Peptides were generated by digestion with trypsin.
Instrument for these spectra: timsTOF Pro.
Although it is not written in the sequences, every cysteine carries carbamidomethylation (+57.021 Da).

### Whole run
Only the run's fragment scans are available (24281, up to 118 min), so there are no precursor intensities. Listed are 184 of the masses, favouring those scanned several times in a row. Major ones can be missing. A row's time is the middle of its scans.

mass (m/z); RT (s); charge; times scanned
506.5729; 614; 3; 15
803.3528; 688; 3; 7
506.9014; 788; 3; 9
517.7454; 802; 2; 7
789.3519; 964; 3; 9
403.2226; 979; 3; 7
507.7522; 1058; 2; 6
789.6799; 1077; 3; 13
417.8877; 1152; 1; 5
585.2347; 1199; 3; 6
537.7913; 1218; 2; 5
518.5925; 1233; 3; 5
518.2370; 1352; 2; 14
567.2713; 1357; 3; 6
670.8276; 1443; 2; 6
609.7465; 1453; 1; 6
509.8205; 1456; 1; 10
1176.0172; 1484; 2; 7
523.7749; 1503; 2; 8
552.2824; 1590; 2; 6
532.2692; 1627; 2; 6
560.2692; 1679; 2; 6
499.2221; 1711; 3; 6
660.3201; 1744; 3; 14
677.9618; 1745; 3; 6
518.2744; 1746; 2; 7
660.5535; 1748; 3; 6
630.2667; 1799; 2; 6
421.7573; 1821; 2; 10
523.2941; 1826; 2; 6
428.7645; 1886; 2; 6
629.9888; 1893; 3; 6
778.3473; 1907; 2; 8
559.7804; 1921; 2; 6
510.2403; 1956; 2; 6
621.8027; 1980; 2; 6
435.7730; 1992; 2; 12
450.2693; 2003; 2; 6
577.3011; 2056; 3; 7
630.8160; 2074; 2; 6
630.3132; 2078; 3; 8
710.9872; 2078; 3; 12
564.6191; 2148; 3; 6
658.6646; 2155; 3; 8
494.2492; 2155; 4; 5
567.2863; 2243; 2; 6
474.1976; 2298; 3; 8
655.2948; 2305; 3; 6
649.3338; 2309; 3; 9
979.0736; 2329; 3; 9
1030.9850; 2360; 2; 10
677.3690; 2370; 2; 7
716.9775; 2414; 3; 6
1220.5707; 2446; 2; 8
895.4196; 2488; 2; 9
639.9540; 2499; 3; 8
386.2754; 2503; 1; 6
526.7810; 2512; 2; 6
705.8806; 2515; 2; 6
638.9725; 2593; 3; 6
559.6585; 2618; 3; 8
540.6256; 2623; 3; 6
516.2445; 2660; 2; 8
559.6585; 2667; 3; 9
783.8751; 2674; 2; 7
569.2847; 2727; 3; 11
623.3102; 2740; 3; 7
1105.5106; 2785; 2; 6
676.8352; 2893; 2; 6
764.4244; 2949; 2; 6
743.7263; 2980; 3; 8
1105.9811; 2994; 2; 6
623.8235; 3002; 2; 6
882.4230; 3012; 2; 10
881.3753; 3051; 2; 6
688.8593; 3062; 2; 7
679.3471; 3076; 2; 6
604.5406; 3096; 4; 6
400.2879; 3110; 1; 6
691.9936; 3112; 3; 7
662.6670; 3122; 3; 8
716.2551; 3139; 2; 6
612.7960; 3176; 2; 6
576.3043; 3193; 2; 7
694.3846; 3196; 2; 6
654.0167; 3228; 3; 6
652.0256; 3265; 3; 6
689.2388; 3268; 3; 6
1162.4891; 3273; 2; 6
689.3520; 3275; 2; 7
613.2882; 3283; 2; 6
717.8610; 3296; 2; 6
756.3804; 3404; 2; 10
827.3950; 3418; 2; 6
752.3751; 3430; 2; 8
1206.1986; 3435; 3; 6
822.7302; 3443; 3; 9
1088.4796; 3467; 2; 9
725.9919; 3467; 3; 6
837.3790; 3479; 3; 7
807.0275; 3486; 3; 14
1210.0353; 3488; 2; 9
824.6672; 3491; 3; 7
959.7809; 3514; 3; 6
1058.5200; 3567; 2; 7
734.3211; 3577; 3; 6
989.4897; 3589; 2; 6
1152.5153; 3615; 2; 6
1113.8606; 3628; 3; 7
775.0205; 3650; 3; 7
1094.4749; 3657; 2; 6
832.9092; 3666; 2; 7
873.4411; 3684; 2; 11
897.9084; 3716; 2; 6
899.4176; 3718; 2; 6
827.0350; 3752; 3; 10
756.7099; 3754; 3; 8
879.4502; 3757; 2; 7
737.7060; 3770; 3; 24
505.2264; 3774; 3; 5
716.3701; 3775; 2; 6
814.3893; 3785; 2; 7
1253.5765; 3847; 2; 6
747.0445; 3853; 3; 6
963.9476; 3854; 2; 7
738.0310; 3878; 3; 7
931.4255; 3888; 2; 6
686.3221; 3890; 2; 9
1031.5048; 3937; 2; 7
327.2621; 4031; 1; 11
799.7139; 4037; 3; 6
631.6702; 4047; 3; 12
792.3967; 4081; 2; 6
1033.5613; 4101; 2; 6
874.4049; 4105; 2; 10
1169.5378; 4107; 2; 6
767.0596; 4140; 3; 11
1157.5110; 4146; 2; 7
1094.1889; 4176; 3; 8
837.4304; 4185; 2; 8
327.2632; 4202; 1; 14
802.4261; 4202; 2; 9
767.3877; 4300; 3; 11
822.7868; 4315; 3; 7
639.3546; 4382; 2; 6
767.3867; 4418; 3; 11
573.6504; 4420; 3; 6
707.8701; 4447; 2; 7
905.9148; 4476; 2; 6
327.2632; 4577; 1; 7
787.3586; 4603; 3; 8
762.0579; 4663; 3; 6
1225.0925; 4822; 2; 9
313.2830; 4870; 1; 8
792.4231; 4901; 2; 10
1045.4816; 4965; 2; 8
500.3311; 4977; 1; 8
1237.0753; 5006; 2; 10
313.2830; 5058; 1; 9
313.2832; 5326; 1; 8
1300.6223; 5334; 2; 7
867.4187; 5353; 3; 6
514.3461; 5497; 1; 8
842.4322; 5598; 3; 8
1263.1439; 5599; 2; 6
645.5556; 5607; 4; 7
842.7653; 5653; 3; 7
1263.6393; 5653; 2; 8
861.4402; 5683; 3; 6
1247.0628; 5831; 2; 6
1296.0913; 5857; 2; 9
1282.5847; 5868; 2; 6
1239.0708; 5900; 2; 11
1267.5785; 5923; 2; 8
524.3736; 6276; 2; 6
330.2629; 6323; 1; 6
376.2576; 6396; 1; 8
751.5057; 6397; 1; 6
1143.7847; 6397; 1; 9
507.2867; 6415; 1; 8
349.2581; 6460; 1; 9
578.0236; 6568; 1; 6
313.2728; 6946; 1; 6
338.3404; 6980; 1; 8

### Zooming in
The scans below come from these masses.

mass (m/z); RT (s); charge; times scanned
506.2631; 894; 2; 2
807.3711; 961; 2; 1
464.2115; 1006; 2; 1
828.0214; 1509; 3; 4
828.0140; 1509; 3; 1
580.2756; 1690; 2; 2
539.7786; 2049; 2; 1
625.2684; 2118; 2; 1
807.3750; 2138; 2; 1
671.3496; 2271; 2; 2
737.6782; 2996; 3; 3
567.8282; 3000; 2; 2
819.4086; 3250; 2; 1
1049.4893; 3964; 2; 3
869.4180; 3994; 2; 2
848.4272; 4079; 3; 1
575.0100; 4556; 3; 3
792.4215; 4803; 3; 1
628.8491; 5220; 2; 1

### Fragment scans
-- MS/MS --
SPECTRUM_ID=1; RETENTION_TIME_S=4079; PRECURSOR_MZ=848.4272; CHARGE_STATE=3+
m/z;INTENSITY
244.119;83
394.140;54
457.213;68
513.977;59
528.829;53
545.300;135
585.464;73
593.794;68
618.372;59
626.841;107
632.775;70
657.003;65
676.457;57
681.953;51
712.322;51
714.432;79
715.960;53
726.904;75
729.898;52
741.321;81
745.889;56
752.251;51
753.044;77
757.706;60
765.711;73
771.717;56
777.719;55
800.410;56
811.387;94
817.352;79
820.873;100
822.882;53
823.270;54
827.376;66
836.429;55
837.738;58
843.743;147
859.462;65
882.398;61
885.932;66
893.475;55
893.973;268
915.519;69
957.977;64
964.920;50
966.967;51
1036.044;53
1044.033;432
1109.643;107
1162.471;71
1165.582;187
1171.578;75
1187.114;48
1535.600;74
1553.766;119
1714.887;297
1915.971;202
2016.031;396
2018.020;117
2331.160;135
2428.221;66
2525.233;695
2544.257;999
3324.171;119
Peptide call: GGVNEATEAAADSQSIRILDQELR
Confidence: 90%
Assigned peaks: 545.300 = y(4); 1714.887 = y(15); 893.475 = y(16)^2; 2016.031 = y(18); 1044.033 = y(19)^2; 1165.582 = y(21)^2; 885.932 = b(18)^2; 882.398 = b(10)-H2O; 820.873 = b(17)-NH3^2

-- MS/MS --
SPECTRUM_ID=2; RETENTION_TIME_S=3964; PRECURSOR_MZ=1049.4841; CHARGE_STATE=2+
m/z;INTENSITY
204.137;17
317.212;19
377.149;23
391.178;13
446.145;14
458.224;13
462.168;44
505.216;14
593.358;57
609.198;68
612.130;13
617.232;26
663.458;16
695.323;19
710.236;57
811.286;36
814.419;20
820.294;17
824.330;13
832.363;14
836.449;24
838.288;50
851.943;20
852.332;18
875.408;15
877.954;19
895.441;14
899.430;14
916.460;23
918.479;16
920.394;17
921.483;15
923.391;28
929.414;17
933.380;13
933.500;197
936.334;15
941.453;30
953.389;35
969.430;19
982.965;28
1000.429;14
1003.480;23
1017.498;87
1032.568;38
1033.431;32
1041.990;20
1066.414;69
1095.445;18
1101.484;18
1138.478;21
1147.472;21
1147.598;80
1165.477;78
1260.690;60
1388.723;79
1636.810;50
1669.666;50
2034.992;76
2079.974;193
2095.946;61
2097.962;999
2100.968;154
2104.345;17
Peptide call: M(+15.99)ADAGM(+15.99)TQLDVPNEYLLGK
Confidence: 99%
Assigned peaks: 204.137 = y(2); 317.212 = y(3); 593.358 = y(5); 836.449 = y(7); 933.500 = y(8); 1032.568 = y(9); 1147.598 = y(10); 1260.690 = y(11); 1388.723 = y(12); 1636.810 = y(14); 462.168 = b(5); 609.198 = b(6); 710.236 = b(7); 1066.414 = b(10); 1165.477 = b(11); 916.460 = y(8)-NH3; 820.294 = b(8)-H2O; 933.380 = b(9)-H2O; 1101.484 = b(11)-CH4SO; 1147.472 = b(11)-H2O; 1017.498 = prec-CH4SO^2; 2097.962 = prec; 377.149 = M(+15.99)TQ internal; 458.224 = TQLD internal

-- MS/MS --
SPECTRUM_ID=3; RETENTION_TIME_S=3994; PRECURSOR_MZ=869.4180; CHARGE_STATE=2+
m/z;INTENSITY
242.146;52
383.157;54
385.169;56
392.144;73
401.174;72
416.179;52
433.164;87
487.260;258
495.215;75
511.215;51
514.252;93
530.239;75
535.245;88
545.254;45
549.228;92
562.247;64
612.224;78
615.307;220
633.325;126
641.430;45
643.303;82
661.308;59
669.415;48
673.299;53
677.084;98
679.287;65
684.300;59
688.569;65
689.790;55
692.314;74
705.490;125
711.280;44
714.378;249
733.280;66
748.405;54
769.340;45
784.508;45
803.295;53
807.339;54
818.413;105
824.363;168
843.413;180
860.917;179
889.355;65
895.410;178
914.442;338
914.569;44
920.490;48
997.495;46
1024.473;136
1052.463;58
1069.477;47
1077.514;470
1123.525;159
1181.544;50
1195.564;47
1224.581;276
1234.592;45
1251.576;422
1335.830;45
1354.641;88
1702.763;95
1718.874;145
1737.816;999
Peptide call: VGIDEFYAEVQPQDK
Confidence: 99%
Assigned peaks: 487.260 = y(4); 615.307 = y(5); 714.378 = y(6); 843.413 = y(7); 914.442 = y(8); 1077.514 = y(9); 1224.581 = y(10); 514.252 = b(5); 661.308 = b(6); 824.363 = b(7); 895.410 = b(8); 1024.473 = b(9); 1123.525 = b(10); 1251.576 = b(11); 643.303 = b(6)-H2O; 860.917 = prec-NH3^2; 1737.816 = prec; 392.144 = DEF internal; 511.215 = EFYA internal

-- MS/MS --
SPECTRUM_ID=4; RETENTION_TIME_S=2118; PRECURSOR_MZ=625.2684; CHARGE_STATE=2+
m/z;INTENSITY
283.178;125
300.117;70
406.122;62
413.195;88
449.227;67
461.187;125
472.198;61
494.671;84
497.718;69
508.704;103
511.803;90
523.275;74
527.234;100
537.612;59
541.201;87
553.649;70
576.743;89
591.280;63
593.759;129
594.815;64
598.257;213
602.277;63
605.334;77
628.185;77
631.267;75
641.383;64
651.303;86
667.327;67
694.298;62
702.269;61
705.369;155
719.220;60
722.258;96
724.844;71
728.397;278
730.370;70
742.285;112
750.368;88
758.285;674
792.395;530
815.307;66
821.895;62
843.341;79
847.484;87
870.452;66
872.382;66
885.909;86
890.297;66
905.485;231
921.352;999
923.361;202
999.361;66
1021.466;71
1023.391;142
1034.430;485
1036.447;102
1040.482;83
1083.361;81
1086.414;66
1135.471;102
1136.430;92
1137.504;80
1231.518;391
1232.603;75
Peptide call: no peptide assigned

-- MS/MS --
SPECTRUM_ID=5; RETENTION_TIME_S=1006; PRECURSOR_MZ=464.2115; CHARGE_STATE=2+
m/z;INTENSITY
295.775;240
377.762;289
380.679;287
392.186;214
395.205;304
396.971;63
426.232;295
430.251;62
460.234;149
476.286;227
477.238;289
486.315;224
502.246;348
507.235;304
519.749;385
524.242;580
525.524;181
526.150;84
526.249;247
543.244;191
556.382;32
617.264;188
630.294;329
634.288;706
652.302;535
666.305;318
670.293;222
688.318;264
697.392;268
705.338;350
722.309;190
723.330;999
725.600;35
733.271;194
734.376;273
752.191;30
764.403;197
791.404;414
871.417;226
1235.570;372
Peptide call: GFAQEGYR
Confidence: 70%
Assigned peaks: 395.205 = y(3); 524.242 = y(4); 652.302 = y(5); 723.330 = y(6); 634.288 = y(5)-H2O; 705.338 = y(6)-H2O

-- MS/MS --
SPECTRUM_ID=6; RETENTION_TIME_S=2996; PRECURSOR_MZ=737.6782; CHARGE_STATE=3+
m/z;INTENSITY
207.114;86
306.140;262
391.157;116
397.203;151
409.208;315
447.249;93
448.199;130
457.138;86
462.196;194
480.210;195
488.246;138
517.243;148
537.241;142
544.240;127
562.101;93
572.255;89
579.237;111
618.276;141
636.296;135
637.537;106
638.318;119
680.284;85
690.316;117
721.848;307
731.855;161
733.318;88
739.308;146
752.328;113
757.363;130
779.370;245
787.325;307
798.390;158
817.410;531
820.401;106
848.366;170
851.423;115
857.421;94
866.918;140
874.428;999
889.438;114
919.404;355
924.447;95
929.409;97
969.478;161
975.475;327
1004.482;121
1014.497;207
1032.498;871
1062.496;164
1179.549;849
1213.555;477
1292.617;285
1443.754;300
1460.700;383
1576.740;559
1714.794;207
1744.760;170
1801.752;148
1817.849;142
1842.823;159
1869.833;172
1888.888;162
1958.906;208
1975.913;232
Peptide call: AYASSGVDPAIM(+15.99)GTGPICATQK
Confidence: 99%
Assigned peaks: 447.249 = y(4); 817.410 = y(7); 409.208 = y(7)^2; 874.428 = y(8); 975.475 = y(9); 488.246 = y(9)^2; 1292.617 = y(12); 1460.700 = y(14); 306.140 = b(3); 480.210 = b(5); 636.296 = b(7); 848.366 = b(9); 919.404 = b(10); 1032.498 = b(11); 1179.549 = b(12); 857.421 = y(8)-NH3; 721.848 = y(14)-H2O^2; 779.370 = y(15)-H2O^2; 1714.794 = y(17)-NH3; 1888.888 = y(19)-NH3; 1958.906 = y(20)-H2O; 462.196 = b(5)-H2O; 618.276 = b(7)-H2O; 733.318 = b(8)-H2O; 1014.497 = b(11)-H2O; 207.114 = a(2); 397.203 = DPAI internal

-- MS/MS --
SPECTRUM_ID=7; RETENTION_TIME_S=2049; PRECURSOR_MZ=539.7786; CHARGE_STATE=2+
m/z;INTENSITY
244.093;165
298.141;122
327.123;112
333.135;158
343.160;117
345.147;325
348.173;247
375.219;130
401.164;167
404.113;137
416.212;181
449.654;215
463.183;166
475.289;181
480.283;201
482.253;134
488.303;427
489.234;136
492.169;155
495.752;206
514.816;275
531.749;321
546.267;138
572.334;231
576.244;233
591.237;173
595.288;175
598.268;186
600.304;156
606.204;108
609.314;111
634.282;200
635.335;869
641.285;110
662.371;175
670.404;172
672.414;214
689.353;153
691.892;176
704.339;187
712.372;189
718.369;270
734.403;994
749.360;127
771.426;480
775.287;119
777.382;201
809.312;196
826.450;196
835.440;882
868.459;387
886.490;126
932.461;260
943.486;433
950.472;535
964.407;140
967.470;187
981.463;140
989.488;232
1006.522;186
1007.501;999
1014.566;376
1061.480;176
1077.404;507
Peptide call: AGDTVM(+15.99)LLDK
Confidence: 99%
Assigned peaks: 375.219 = y(3); 488.303 = y(4); 635.335 = y(5); 734.403 = y(6); 835.440 = y(7); 950.472 = y(8); 1007.501 = y(9); 244.093 = b(3); 591.237 = b(6); 670.404 = y(6)-CH4SO; 932.461 = y(8)-H2O; 989.488 = y(9)-H2O; 327.123 = b(4)-H2O; 463.183 = DTVM(+15.99) internal; 489.234 = M(+15.99)LLD internal

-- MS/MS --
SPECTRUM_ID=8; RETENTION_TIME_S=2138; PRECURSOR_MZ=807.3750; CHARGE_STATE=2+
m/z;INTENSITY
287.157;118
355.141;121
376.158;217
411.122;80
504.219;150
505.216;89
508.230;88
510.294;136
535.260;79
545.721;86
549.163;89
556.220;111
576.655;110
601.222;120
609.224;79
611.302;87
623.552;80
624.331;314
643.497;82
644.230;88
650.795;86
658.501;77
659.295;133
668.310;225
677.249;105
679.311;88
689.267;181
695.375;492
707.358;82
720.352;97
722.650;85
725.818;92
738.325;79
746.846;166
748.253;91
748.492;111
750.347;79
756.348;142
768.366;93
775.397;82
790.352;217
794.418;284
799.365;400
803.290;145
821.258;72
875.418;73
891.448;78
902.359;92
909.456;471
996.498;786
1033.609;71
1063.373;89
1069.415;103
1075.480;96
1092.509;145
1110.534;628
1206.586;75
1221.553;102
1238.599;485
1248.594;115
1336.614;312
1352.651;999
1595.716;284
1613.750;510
Peptide call: NFNQNSDVANYTVK
Confidence: 99%
Assigned peaks: 510.294 = y(4); 624.331 = y(5); 695.375 = y(6); 909.456 = y(8); 996.498 = y(9); 1110.534 = y(10); 1238.599 = y(11); 1352.651 = y(12); 750.347 = y(13)^2; 376.158 = b(3); 504.219 = b(4); 891.448 = y(8)-H2O; 1221.553 = y(11)-NH3; 611.302 = y(11)-NH3^2; 668.310 = y(12)-NH3^2; 803.290 = b(7)-NH3; 902.359 = b(8)-NH3; 1613.750 = prec

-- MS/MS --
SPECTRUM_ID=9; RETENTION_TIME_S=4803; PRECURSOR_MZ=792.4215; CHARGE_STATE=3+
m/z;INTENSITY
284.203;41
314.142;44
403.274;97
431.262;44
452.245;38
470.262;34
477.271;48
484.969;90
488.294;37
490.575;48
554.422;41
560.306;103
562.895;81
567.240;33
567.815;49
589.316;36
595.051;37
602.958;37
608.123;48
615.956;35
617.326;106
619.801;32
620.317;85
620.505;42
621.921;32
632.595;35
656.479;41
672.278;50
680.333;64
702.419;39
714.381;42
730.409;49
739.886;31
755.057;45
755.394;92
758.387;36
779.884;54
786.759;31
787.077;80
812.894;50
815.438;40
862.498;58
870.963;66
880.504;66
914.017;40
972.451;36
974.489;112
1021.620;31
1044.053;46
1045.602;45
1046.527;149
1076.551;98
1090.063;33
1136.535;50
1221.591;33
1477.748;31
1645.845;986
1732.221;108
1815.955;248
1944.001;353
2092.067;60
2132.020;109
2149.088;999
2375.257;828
Peptide call: LIGFEGIPASTEDAIKLPQGYR
Confidence: 90%
Assigned peaks: 620.317 = y(5); 1045.602 = y(9); 1477.748 = y(13); 1645.845 = y(15); 1815.955 = y(17); 2092.067 = y(19); 1046.527 = y(19)^2; 2149.088 = y(20); 431.262 = b(4); 560.306 = b(5); 617.326 = b(6); 730.409 = b(7); 870.963 = y(16)-H2O^2; 2132.020 = y(20)-NH3; 880.504 = b(9)-H2O; 702.419 = a(7); 786.759 = prec-NH3^3; 2375.257 = prec

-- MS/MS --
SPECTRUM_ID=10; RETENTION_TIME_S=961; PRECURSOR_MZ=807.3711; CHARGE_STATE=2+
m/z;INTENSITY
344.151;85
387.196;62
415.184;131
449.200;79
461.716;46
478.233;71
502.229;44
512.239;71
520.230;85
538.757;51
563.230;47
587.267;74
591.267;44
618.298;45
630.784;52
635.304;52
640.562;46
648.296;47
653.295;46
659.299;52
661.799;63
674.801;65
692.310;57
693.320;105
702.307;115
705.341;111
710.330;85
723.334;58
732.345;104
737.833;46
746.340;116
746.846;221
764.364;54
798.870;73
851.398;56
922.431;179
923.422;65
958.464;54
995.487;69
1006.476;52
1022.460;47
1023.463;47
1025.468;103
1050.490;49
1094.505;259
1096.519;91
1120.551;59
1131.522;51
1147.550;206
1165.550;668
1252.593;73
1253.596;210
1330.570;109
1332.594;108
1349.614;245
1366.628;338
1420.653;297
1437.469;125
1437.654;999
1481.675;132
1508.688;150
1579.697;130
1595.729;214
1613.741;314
Peptide call: SRAYSASQATAASNAAS
Confidence: 99%
Assigned peaks: 449.200 = y(5); 520.230 = y(6); 591.267 = y(7); 692.310 = y(8); 478.233 = b(4); 723.334 = b(7); 851.398 = b(8); 922.431 = b(9); 461.716 = b(9)^2; 1023.463 = b(10); 512.239 = b(10)^2; 1094.505 = b(11); 1165.550 = b(12); 1252.593 = b(13); 1366.628 = b(14); 1437.654 = b(15); 1508.688 = b(16); 344.151 = y(4)-H2O; 502.229 = y(6)-H2O; 746.340 = y(9)-NH3; 618.298 = b(6)-H2O; 538.757 = b(11)-H2O^2; 1147.550 = b(12)-H2O; 1349.614 = b(14)-NH3; 674.801 = b(14)-H2O^2; 1420.653 = b(15)-NH3; 710.330 = b(15)-H2O^2; 798.870 = prec-NH3^2; 1613.741 = prec

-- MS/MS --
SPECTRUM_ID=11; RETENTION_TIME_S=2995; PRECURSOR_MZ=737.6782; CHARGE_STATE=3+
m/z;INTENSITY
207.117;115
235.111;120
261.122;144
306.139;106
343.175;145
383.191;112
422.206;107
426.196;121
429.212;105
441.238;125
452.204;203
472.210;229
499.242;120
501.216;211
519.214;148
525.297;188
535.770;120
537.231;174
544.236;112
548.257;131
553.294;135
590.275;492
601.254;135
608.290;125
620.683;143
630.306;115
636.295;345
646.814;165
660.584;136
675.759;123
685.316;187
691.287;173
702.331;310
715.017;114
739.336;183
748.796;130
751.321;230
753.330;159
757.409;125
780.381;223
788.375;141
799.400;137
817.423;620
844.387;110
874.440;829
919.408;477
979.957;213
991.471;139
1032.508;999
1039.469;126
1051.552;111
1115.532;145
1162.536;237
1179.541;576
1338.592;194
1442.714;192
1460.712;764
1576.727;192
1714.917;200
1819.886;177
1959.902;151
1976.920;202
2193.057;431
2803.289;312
The same precursor as scan 6 and at about the same time. Shared peaks include scan 6's b(3), b(7), b(10), b(11), b(12), y(7), y(8) and y(14).
Peptide call: AYASSGVDPAIM(+15.99)GTGPICATQK
Confidence: 90%
Assigned peaks: 817.423 = y(7); 874.440 = y(8); 590.275 = y(11)^2; 646.814 = y(12)^2; 1460.712 = y(14); 788.375 = y(15)^2; 1976.920 = y(20); 235.111 = b(2); 306.139 = b(3); 537.231 = b(6); 636.295 = b(7); 751.321 = b(8); 919.408 = b(10); 1032.508 = b(11); 1179.541 = b(12); 799.400 = y(7)-H2O; 429.212 = y(8)-NH3^2; 1162.536 = y(11)-NH3; 1442.714 = y(14)-H2O; 1959.902 = y(20)-NH3; 979.957 = y(20)-H2O^2; 519.214 = b(6)-H2O; 1115.532 = b(12)-CH4SO; 383.191 = VDPA internal

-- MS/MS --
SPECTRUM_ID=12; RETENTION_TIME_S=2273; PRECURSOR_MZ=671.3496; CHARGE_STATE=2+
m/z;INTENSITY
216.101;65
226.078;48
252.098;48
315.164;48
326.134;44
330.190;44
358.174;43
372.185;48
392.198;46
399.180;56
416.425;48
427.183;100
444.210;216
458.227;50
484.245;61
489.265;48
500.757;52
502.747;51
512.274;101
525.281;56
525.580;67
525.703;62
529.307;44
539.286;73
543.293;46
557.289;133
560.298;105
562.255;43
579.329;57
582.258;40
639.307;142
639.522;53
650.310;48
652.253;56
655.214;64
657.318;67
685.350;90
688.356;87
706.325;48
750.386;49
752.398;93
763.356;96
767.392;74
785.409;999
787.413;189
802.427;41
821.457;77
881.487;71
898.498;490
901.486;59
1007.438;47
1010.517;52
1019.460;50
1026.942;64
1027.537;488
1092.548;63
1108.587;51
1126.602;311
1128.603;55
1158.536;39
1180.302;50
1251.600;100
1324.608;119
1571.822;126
Peptide call: TNVELPQAVQDK
Confidence: 99%
Assigned peaks: 489.265 = y(4); 560.298 = y(5); 688.356 = y(6); 785.409 = y(7); 898.498 = y(8); 1027.537 = y(9); 1126.602 = y(10); 315.164 = b(3); 444.210 = b(4); 557.289 = b(5); 372.185 = y(3)-H2O; 767.392 = y(7)-H2O; 1010.517 = y(9)-NH3; 1108.587 = y(10)-H2O; 427.183 = b(4)-NH3; 539.286 = b(5)-H2O; 639.307 = PQAVQD internal

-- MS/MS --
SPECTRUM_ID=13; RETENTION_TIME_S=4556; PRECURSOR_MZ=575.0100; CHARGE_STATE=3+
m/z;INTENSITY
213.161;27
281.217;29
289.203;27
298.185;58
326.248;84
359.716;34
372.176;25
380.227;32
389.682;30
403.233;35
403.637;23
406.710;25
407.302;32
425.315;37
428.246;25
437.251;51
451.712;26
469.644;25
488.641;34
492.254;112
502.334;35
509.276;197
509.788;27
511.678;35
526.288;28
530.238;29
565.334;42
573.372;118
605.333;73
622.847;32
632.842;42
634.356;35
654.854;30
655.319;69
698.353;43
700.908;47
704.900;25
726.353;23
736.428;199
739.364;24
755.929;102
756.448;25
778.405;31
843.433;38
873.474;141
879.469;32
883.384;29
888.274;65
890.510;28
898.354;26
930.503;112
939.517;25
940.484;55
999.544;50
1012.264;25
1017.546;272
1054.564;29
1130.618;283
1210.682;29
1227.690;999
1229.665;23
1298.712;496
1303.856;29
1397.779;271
Peptide call: VLLVAPLSGHYATLLR
Confidence: 99%
Assigned peaks: 502.334 = y(4); 573.372 = y(5); 736.428 = y(6); 437.251 = y(7)^2; 930.503 = y(8); 1017.546 = y(9); 509.276 = y(9)^2; 1130.618 = y(10); 1227.690 = y(11); 1298.712 = y(12); 1397.779 = y(13); 755.929 = y(14)^2; 213.161 = b(2); 326.248 = b(3); 425.315 = b(4); 359.716 = y(6)-H2O^2; 428.246 = y(7)-H2O^2; 999.544 = y(9)-H2O; 1210.682 = y(11)-NH3; 605.333 = y(11)-H2O^2; 407.302 = b(4)-H2O; 492.254 = PLSGH internal; 655.319 = PLSGHY internal

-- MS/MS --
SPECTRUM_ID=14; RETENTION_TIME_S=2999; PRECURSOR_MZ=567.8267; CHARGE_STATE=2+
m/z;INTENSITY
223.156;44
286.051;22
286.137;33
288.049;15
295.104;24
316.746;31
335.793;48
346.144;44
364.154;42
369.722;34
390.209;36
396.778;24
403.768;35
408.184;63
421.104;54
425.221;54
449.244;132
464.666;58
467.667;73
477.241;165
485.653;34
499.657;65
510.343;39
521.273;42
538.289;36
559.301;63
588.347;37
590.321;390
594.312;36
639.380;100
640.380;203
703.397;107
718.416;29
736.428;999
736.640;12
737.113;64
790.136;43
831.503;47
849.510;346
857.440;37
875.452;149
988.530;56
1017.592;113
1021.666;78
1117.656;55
Peptide call: DGIIPEHIIK
Confidence: 99%
Assigned peaks: 639.380 = y(5); 736.428 = y(6); 849.510 = y(7); 286.137 = b(3); 875.452 = b(8); 988.530 = b(9); 718.416 = y(6)-H2O; 831.503 = y(7)-H2O; 857.440 = b(8)-H2O; 477.241 = IPEH internal; 590.321 = PEHII internal

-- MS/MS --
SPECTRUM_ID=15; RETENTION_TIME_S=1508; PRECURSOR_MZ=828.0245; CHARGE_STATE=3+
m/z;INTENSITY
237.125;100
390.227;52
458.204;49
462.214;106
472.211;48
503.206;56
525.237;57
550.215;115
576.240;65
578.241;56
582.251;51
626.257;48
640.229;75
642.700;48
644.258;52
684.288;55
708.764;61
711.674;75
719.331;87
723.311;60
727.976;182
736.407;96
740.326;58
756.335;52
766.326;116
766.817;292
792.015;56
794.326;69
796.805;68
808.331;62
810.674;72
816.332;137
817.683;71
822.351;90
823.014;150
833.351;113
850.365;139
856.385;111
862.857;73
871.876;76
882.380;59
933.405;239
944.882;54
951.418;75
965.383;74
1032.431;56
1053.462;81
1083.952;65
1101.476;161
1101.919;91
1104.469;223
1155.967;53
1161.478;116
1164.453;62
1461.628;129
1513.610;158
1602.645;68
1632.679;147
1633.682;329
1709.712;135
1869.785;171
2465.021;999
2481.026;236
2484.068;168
Peptide call: TYNTNQQTPDSAGTM(+15.99)TAMM(+31.99)SGVK
Confidence: 20%
Could also be: TYNTNQQTPDSAGTM(+15.99)TAM(+31.99)MSGVK (20%)
Too few site-determining ions to place the modification firmly.
Assigned peaks (best match): 390.227 = y(4); 856.385 = y(8); 1104.469 = y(10); 1161.478 = y(11); 766.326 = y(15)^2; 1632.679 = y(16); 850.365 = b(7); 951.418 = b(8); 1513.610 = y(15)-H2O; 808.331 = y(16)-NH3^2; 871.876 = y(17)-H2O^2; 576.240 = b(5)-H2O; 833.351 = b(7)-NH3; 933.405 = b(8)-H2O; 1461.628 = b(14)-H2O; 1709.712 = b(16)-H2O; 237.125 = a(2); 822.351 = prec-NH3^3; 472.211 = TNQQ internal

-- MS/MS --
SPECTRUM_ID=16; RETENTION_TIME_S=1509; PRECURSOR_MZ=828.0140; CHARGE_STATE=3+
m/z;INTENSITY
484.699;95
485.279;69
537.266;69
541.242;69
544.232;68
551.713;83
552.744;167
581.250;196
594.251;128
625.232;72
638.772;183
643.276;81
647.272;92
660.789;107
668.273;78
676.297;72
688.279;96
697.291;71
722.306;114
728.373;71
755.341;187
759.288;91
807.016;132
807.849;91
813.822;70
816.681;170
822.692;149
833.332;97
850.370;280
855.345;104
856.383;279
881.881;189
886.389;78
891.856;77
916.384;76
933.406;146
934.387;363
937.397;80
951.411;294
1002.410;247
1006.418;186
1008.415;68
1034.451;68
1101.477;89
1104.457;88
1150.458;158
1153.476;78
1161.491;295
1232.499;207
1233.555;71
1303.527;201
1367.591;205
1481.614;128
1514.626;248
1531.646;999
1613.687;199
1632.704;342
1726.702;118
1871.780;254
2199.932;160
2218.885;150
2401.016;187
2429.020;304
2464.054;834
Peptide call: TYNTNQQTPDSAGTM(+15.99)TAM(+31.99)MSGVK
Confidence: 20%
Could also be: TYNTNQQTPDSAGTM(+15.99)TAMM(+31.99)SGVK (20%)
Too few site-determining ions to place the modification firmly.
Assigned peaks (best match): 755.341 = y(7); 856.383 = y(8); 1104.457 = y(10); 552.744 = y(10)^2; 1161.491 = y(11); 581.250 = y(11)^2; 1531.646 = y(15); 1632.704 = y(16); 594.251 = b(5); 722.306 = b(6); 850.370 = b(7); 951.411 = b(8); 544.232 = y(10)-NH3^2; 1514.626 = y(15)-NH3; 807.849 = y(16)-H2O^2; 1871.780 = y(18)-NH3; 2199.932 = y(21)-H2O; 833.332 = b(7)-NH3; 933.406 = b(8)-H2O; 934.387 = b(8)-NH3; 1232.499 = b(11)-H2O; 2218.885 = b(21)-H2O

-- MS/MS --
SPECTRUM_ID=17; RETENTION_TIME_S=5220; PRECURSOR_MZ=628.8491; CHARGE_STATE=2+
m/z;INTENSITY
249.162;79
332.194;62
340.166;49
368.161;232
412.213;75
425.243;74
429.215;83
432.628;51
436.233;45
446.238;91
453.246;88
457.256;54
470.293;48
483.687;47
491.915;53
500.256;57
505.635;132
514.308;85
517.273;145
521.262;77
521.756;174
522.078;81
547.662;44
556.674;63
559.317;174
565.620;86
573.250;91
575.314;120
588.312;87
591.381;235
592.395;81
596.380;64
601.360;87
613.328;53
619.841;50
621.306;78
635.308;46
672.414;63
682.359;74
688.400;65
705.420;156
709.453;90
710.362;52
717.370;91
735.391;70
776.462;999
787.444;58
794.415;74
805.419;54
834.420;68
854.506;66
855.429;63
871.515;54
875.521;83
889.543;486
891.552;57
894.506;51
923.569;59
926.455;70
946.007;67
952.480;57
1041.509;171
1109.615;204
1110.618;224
Peptide call: FGYIANLFALK
Confidence: 99%
Assigned peaks: 591.381 = y(5); 705.420 = y(6); 776.462 = y(7); 889.543 = y(8); 1109.615 = y(10); 368.161 = b(3); 926.455 = b(8); 1110.618 = b(10); 688.400 = y(6)-NH3; 340.166 = a(3); 619.841 = prec-H2O^2; 332.194 = LFA internal; 446.238 = ANLF internal

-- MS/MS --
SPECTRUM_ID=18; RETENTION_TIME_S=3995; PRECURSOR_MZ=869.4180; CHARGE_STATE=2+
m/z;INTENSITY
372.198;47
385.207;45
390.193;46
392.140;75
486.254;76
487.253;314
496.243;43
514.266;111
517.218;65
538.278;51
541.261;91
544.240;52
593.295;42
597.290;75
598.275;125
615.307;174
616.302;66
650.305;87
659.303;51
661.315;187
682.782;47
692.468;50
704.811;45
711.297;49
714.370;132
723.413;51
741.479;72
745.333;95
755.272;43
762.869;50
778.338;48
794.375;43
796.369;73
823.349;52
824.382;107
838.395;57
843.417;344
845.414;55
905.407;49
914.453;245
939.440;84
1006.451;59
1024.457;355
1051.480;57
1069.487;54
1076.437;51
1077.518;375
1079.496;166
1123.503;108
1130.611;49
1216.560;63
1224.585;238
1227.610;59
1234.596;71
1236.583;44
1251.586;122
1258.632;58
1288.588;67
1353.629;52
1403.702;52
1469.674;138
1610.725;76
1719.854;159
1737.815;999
Same precursor as scan 3 and at about the same time. Recurring here: that scan's b(11), y(4), y(5), y(6), y(7), y(8), y(9) and y(10).
Peptide call: VGIDEFYAEVQPQDK
Confidence: 99%
Assigned peaks: 390.193 = y(3); 487.253 = y(4); 615.307 = y(5); 714.370 = y(6); 843.417 = y(7); 914.453 = y(8); 1077.518 = y(9); 1224.585 = y(10); 1353.629 = y(11); 385.207 = b(4); 661.315 = b(6); 824.382 = b(7); 1024.457 = b(9); 1251.586 = b(11); 598.275 = y(5)-NH3; 496.243 = b(5)-H2O; 1006.451 = b(9)-H2O; 1737.815 = prec

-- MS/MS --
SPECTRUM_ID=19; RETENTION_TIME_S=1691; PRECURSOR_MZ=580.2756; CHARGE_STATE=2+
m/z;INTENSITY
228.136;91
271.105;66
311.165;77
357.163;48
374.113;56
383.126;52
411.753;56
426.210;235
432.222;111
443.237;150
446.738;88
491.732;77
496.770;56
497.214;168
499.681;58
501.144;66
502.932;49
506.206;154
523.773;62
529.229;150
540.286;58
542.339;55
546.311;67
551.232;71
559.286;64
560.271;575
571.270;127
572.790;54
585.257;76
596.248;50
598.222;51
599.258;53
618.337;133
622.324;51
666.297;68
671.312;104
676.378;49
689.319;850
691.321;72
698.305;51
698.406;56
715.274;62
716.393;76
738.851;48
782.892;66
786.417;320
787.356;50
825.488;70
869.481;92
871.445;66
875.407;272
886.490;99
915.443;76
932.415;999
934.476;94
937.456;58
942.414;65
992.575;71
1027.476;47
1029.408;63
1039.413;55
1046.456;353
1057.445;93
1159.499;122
Peptide call: LNGWEGADAAR
Confidence: 99%
Assigned peaks: 432.222 = y(4); 560.271 = y(6); 689.319 = y(7); 875.407 = y(8); 932.415 = y(9); 1046.456 = y(10); 228.136 = b(2); 671.312 = y(7)-H2O; 571.270 = prec-H2O^2

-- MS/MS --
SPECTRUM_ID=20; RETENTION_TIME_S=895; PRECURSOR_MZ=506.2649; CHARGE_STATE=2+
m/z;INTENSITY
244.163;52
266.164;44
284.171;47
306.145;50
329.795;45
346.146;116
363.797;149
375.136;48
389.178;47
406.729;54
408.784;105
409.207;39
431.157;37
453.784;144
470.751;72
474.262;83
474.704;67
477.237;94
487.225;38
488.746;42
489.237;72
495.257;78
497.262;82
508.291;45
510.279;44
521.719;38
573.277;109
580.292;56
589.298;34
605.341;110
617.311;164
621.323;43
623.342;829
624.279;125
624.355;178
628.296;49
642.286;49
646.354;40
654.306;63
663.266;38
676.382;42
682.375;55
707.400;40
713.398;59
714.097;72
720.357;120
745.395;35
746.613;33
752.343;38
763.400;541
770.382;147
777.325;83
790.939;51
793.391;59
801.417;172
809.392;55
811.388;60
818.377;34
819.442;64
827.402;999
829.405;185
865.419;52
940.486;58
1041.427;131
Peptide call: AIGM(+15.99)PELHK
Confidence: 99%
Assigned peaks: 284.171 = y(2); 623.342 = y(5); 770.382 = y(6); 827.402 = y(7); 940.486 = y(8); 470.751 = y(8)^2; 389.178 = b(4); 865.419 = b(8); 508.291 = y(4)-H2O; 605.341 = y(5)-H2O; 763.400 = y(7)-CH4SO; 809.392 = y(7)-H2O; 801.417 = b(8)-CH4SO; 497.262 = prec-H2O^2; 431.157 = GM(+15.99)PE internal

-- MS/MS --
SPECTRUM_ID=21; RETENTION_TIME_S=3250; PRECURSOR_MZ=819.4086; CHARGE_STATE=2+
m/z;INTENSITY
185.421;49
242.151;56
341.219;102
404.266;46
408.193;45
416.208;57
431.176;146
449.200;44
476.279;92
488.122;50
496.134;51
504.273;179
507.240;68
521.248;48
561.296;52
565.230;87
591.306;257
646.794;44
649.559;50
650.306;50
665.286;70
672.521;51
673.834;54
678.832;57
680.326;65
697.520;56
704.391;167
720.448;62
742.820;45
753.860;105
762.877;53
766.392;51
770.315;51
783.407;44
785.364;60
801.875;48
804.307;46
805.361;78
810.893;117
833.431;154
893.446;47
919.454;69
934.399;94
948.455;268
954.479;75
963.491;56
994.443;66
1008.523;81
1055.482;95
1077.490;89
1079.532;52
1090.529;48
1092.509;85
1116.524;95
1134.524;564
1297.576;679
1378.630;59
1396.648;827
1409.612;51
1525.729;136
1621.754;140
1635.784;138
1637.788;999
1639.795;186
Peptide call: IQVYGEDELSTEVR
Confidence: 99%
Assigned peaks: 591.306 = y(5); 704.391 = y(6); 833.431 = y(7); 948.455 = y(8); 1077.490 = y(9); 1297.576 = y(11); 1396.648 = y(12); 762.877 = y(13)^2; 242.151 = b(2); 341.219 = b(3); 504.273 = b(4); 561.296 = b(5); 805.361 = b(7); 934.399 = b(8); 1134.524 = b(10); 1378.630 = y(12)-H2O; 753.860 = y(13)-H2O^2; 1116.524 = b(10)-H2O; 810.893 = prec-NH3^2; 1637.788 = prec; 449.200 = VYGE internal

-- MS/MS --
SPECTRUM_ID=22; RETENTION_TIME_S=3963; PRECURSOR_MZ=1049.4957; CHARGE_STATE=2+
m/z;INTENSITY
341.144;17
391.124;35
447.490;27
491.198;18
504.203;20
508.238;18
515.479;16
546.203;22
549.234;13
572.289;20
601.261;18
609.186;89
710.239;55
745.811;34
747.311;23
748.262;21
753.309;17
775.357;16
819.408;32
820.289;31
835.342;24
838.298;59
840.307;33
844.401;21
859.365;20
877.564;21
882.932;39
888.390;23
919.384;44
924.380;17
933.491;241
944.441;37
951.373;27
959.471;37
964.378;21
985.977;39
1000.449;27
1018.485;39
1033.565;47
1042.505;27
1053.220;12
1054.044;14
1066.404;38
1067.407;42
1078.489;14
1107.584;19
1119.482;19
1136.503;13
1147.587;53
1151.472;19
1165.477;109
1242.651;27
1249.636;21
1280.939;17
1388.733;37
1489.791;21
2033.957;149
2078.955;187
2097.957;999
The same precursor as scan 2 and at about the same time. Shared peaks include that scan's b(6), b(7), b(10), b(11), y(8), y(10) and y(12).
Peptide call: M(+15.99)ADAGM(+15.99)TQLDVPNEYLLGK
Confidence: 90%
Assigned peaks: 933.491 = y(8); 1147.587 = y(10); 1388.733 = y(12); 1489.791 = y(13); 882.932 = y(16)^2; 609.186 = b(6); 710.239 = b(7); 838.298 = b(8); 951.373 = b(9); 1066.404 = b(10); 1165.477 = b(11); 819.408 = y(7)-NH3; 1242.651 = y(11)-H2O; 341.144 = b(4)-CH4SO; 820.289 = b(8)-H2O; 2097.957 = prec; 391.124 = DAGM(+15.99) internal; 504.203 = PNEY internal; 1067.407 = b(10) iso1

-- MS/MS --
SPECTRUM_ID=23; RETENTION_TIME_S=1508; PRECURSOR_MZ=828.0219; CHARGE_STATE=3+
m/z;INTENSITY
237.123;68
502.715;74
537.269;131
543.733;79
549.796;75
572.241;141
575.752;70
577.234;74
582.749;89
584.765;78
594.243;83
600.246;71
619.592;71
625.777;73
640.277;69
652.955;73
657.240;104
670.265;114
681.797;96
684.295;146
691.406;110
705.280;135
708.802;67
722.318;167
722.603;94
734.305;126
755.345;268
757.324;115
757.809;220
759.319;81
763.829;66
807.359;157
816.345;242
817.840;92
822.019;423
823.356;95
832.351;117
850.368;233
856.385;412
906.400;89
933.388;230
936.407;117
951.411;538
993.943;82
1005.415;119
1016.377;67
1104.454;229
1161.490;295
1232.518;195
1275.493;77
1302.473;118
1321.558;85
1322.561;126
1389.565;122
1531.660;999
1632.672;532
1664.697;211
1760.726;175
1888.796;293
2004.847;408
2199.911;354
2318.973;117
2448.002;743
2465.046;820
Peptide call: TYNTNQQTPDSAGTM(+15.99)TAM(+31.99)MSGVK
Confidence: 20%
Could also be: TYNTNQQTPDSAGTM(+15.99)TAMM(+31.99)SGVK (20%)
Too few site-determining ions to place the modification firmly.
Assigned peaks (best match): 684.295 = y(6); 755.345 = y(7); 856.385 = y(8); 1104.454 = y(10); 1161.490 = y(11); 1232.518 = y(12); 1531.660 = y(15); 1632.672 = y(16); 1760.726 = y(17); 1888.796 = y(18); 594.243 = b(5); 722.318 = b(6); 850.368 = b(7); 951.411 = b(8); 1321.558 = b(12); 543.733 = y(10)-H2O^2; 572.241 = y(11)-H2O^2; 708.802 = y(14)-H2O^2; 757.324 = y(15)-H2O^2; 757.809 = y(15)-NH3^2; 936.407 = y(18)-NH3^2; 2199.911 = y(21)-H2O; 577.234 = b(5)-NH3; 705.280 = b(6)-NH3; 832.351 = b(7)-H2O; 933.388 = b(8)-H2O; 237.123 = a(2); 822.019 = prec-H2O^3; 1322.561 = b(12) iso1

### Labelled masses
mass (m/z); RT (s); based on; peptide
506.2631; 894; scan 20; AIGM(+15.99)PELHK
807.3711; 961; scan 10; SRAYSASQATAASNAAS
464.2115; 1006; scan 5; GFAQEGYR (uncertain)
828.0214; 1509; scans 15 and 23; TYNTNQQTPDSAGTM(+15.99)TAM(+31.99)MSGVK (only a guess)
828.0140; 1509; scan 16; TYNTNQQTPDSAGTM(+15.99)TAM(+31.99)MSGVK (only a guess)
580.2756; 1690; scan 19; LNGWEGADAAR
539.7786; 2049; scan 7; AGDTVM(+15.99)LLDK
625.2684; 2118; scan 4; no label
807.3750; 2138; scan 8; NFNQNSDVANYTVK
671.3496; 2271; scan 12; TNVELPQAVQDK
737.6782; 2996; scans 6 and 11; AYASSGVDPAIM(+15.99)GTGPICATQK
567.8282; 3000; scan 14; DGIIPEHIIK
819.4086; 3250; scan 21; IQVYGEDELSTEVR
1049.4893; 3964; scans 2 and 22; M(+15.99)ADAGM(+15.99)TQLDVPNEYLLGK
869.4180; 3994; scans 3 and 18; VGIDEFYAEVQPQDK
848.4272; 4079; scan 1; GGVNEATEAAADSQSIRILDQELR
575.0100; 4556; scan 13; VLLVAPLSGHYATLLR
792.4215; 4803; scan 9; LIGFEGIPASTEDAIKLPQGYR
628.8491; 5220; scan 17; FGYIANLFALK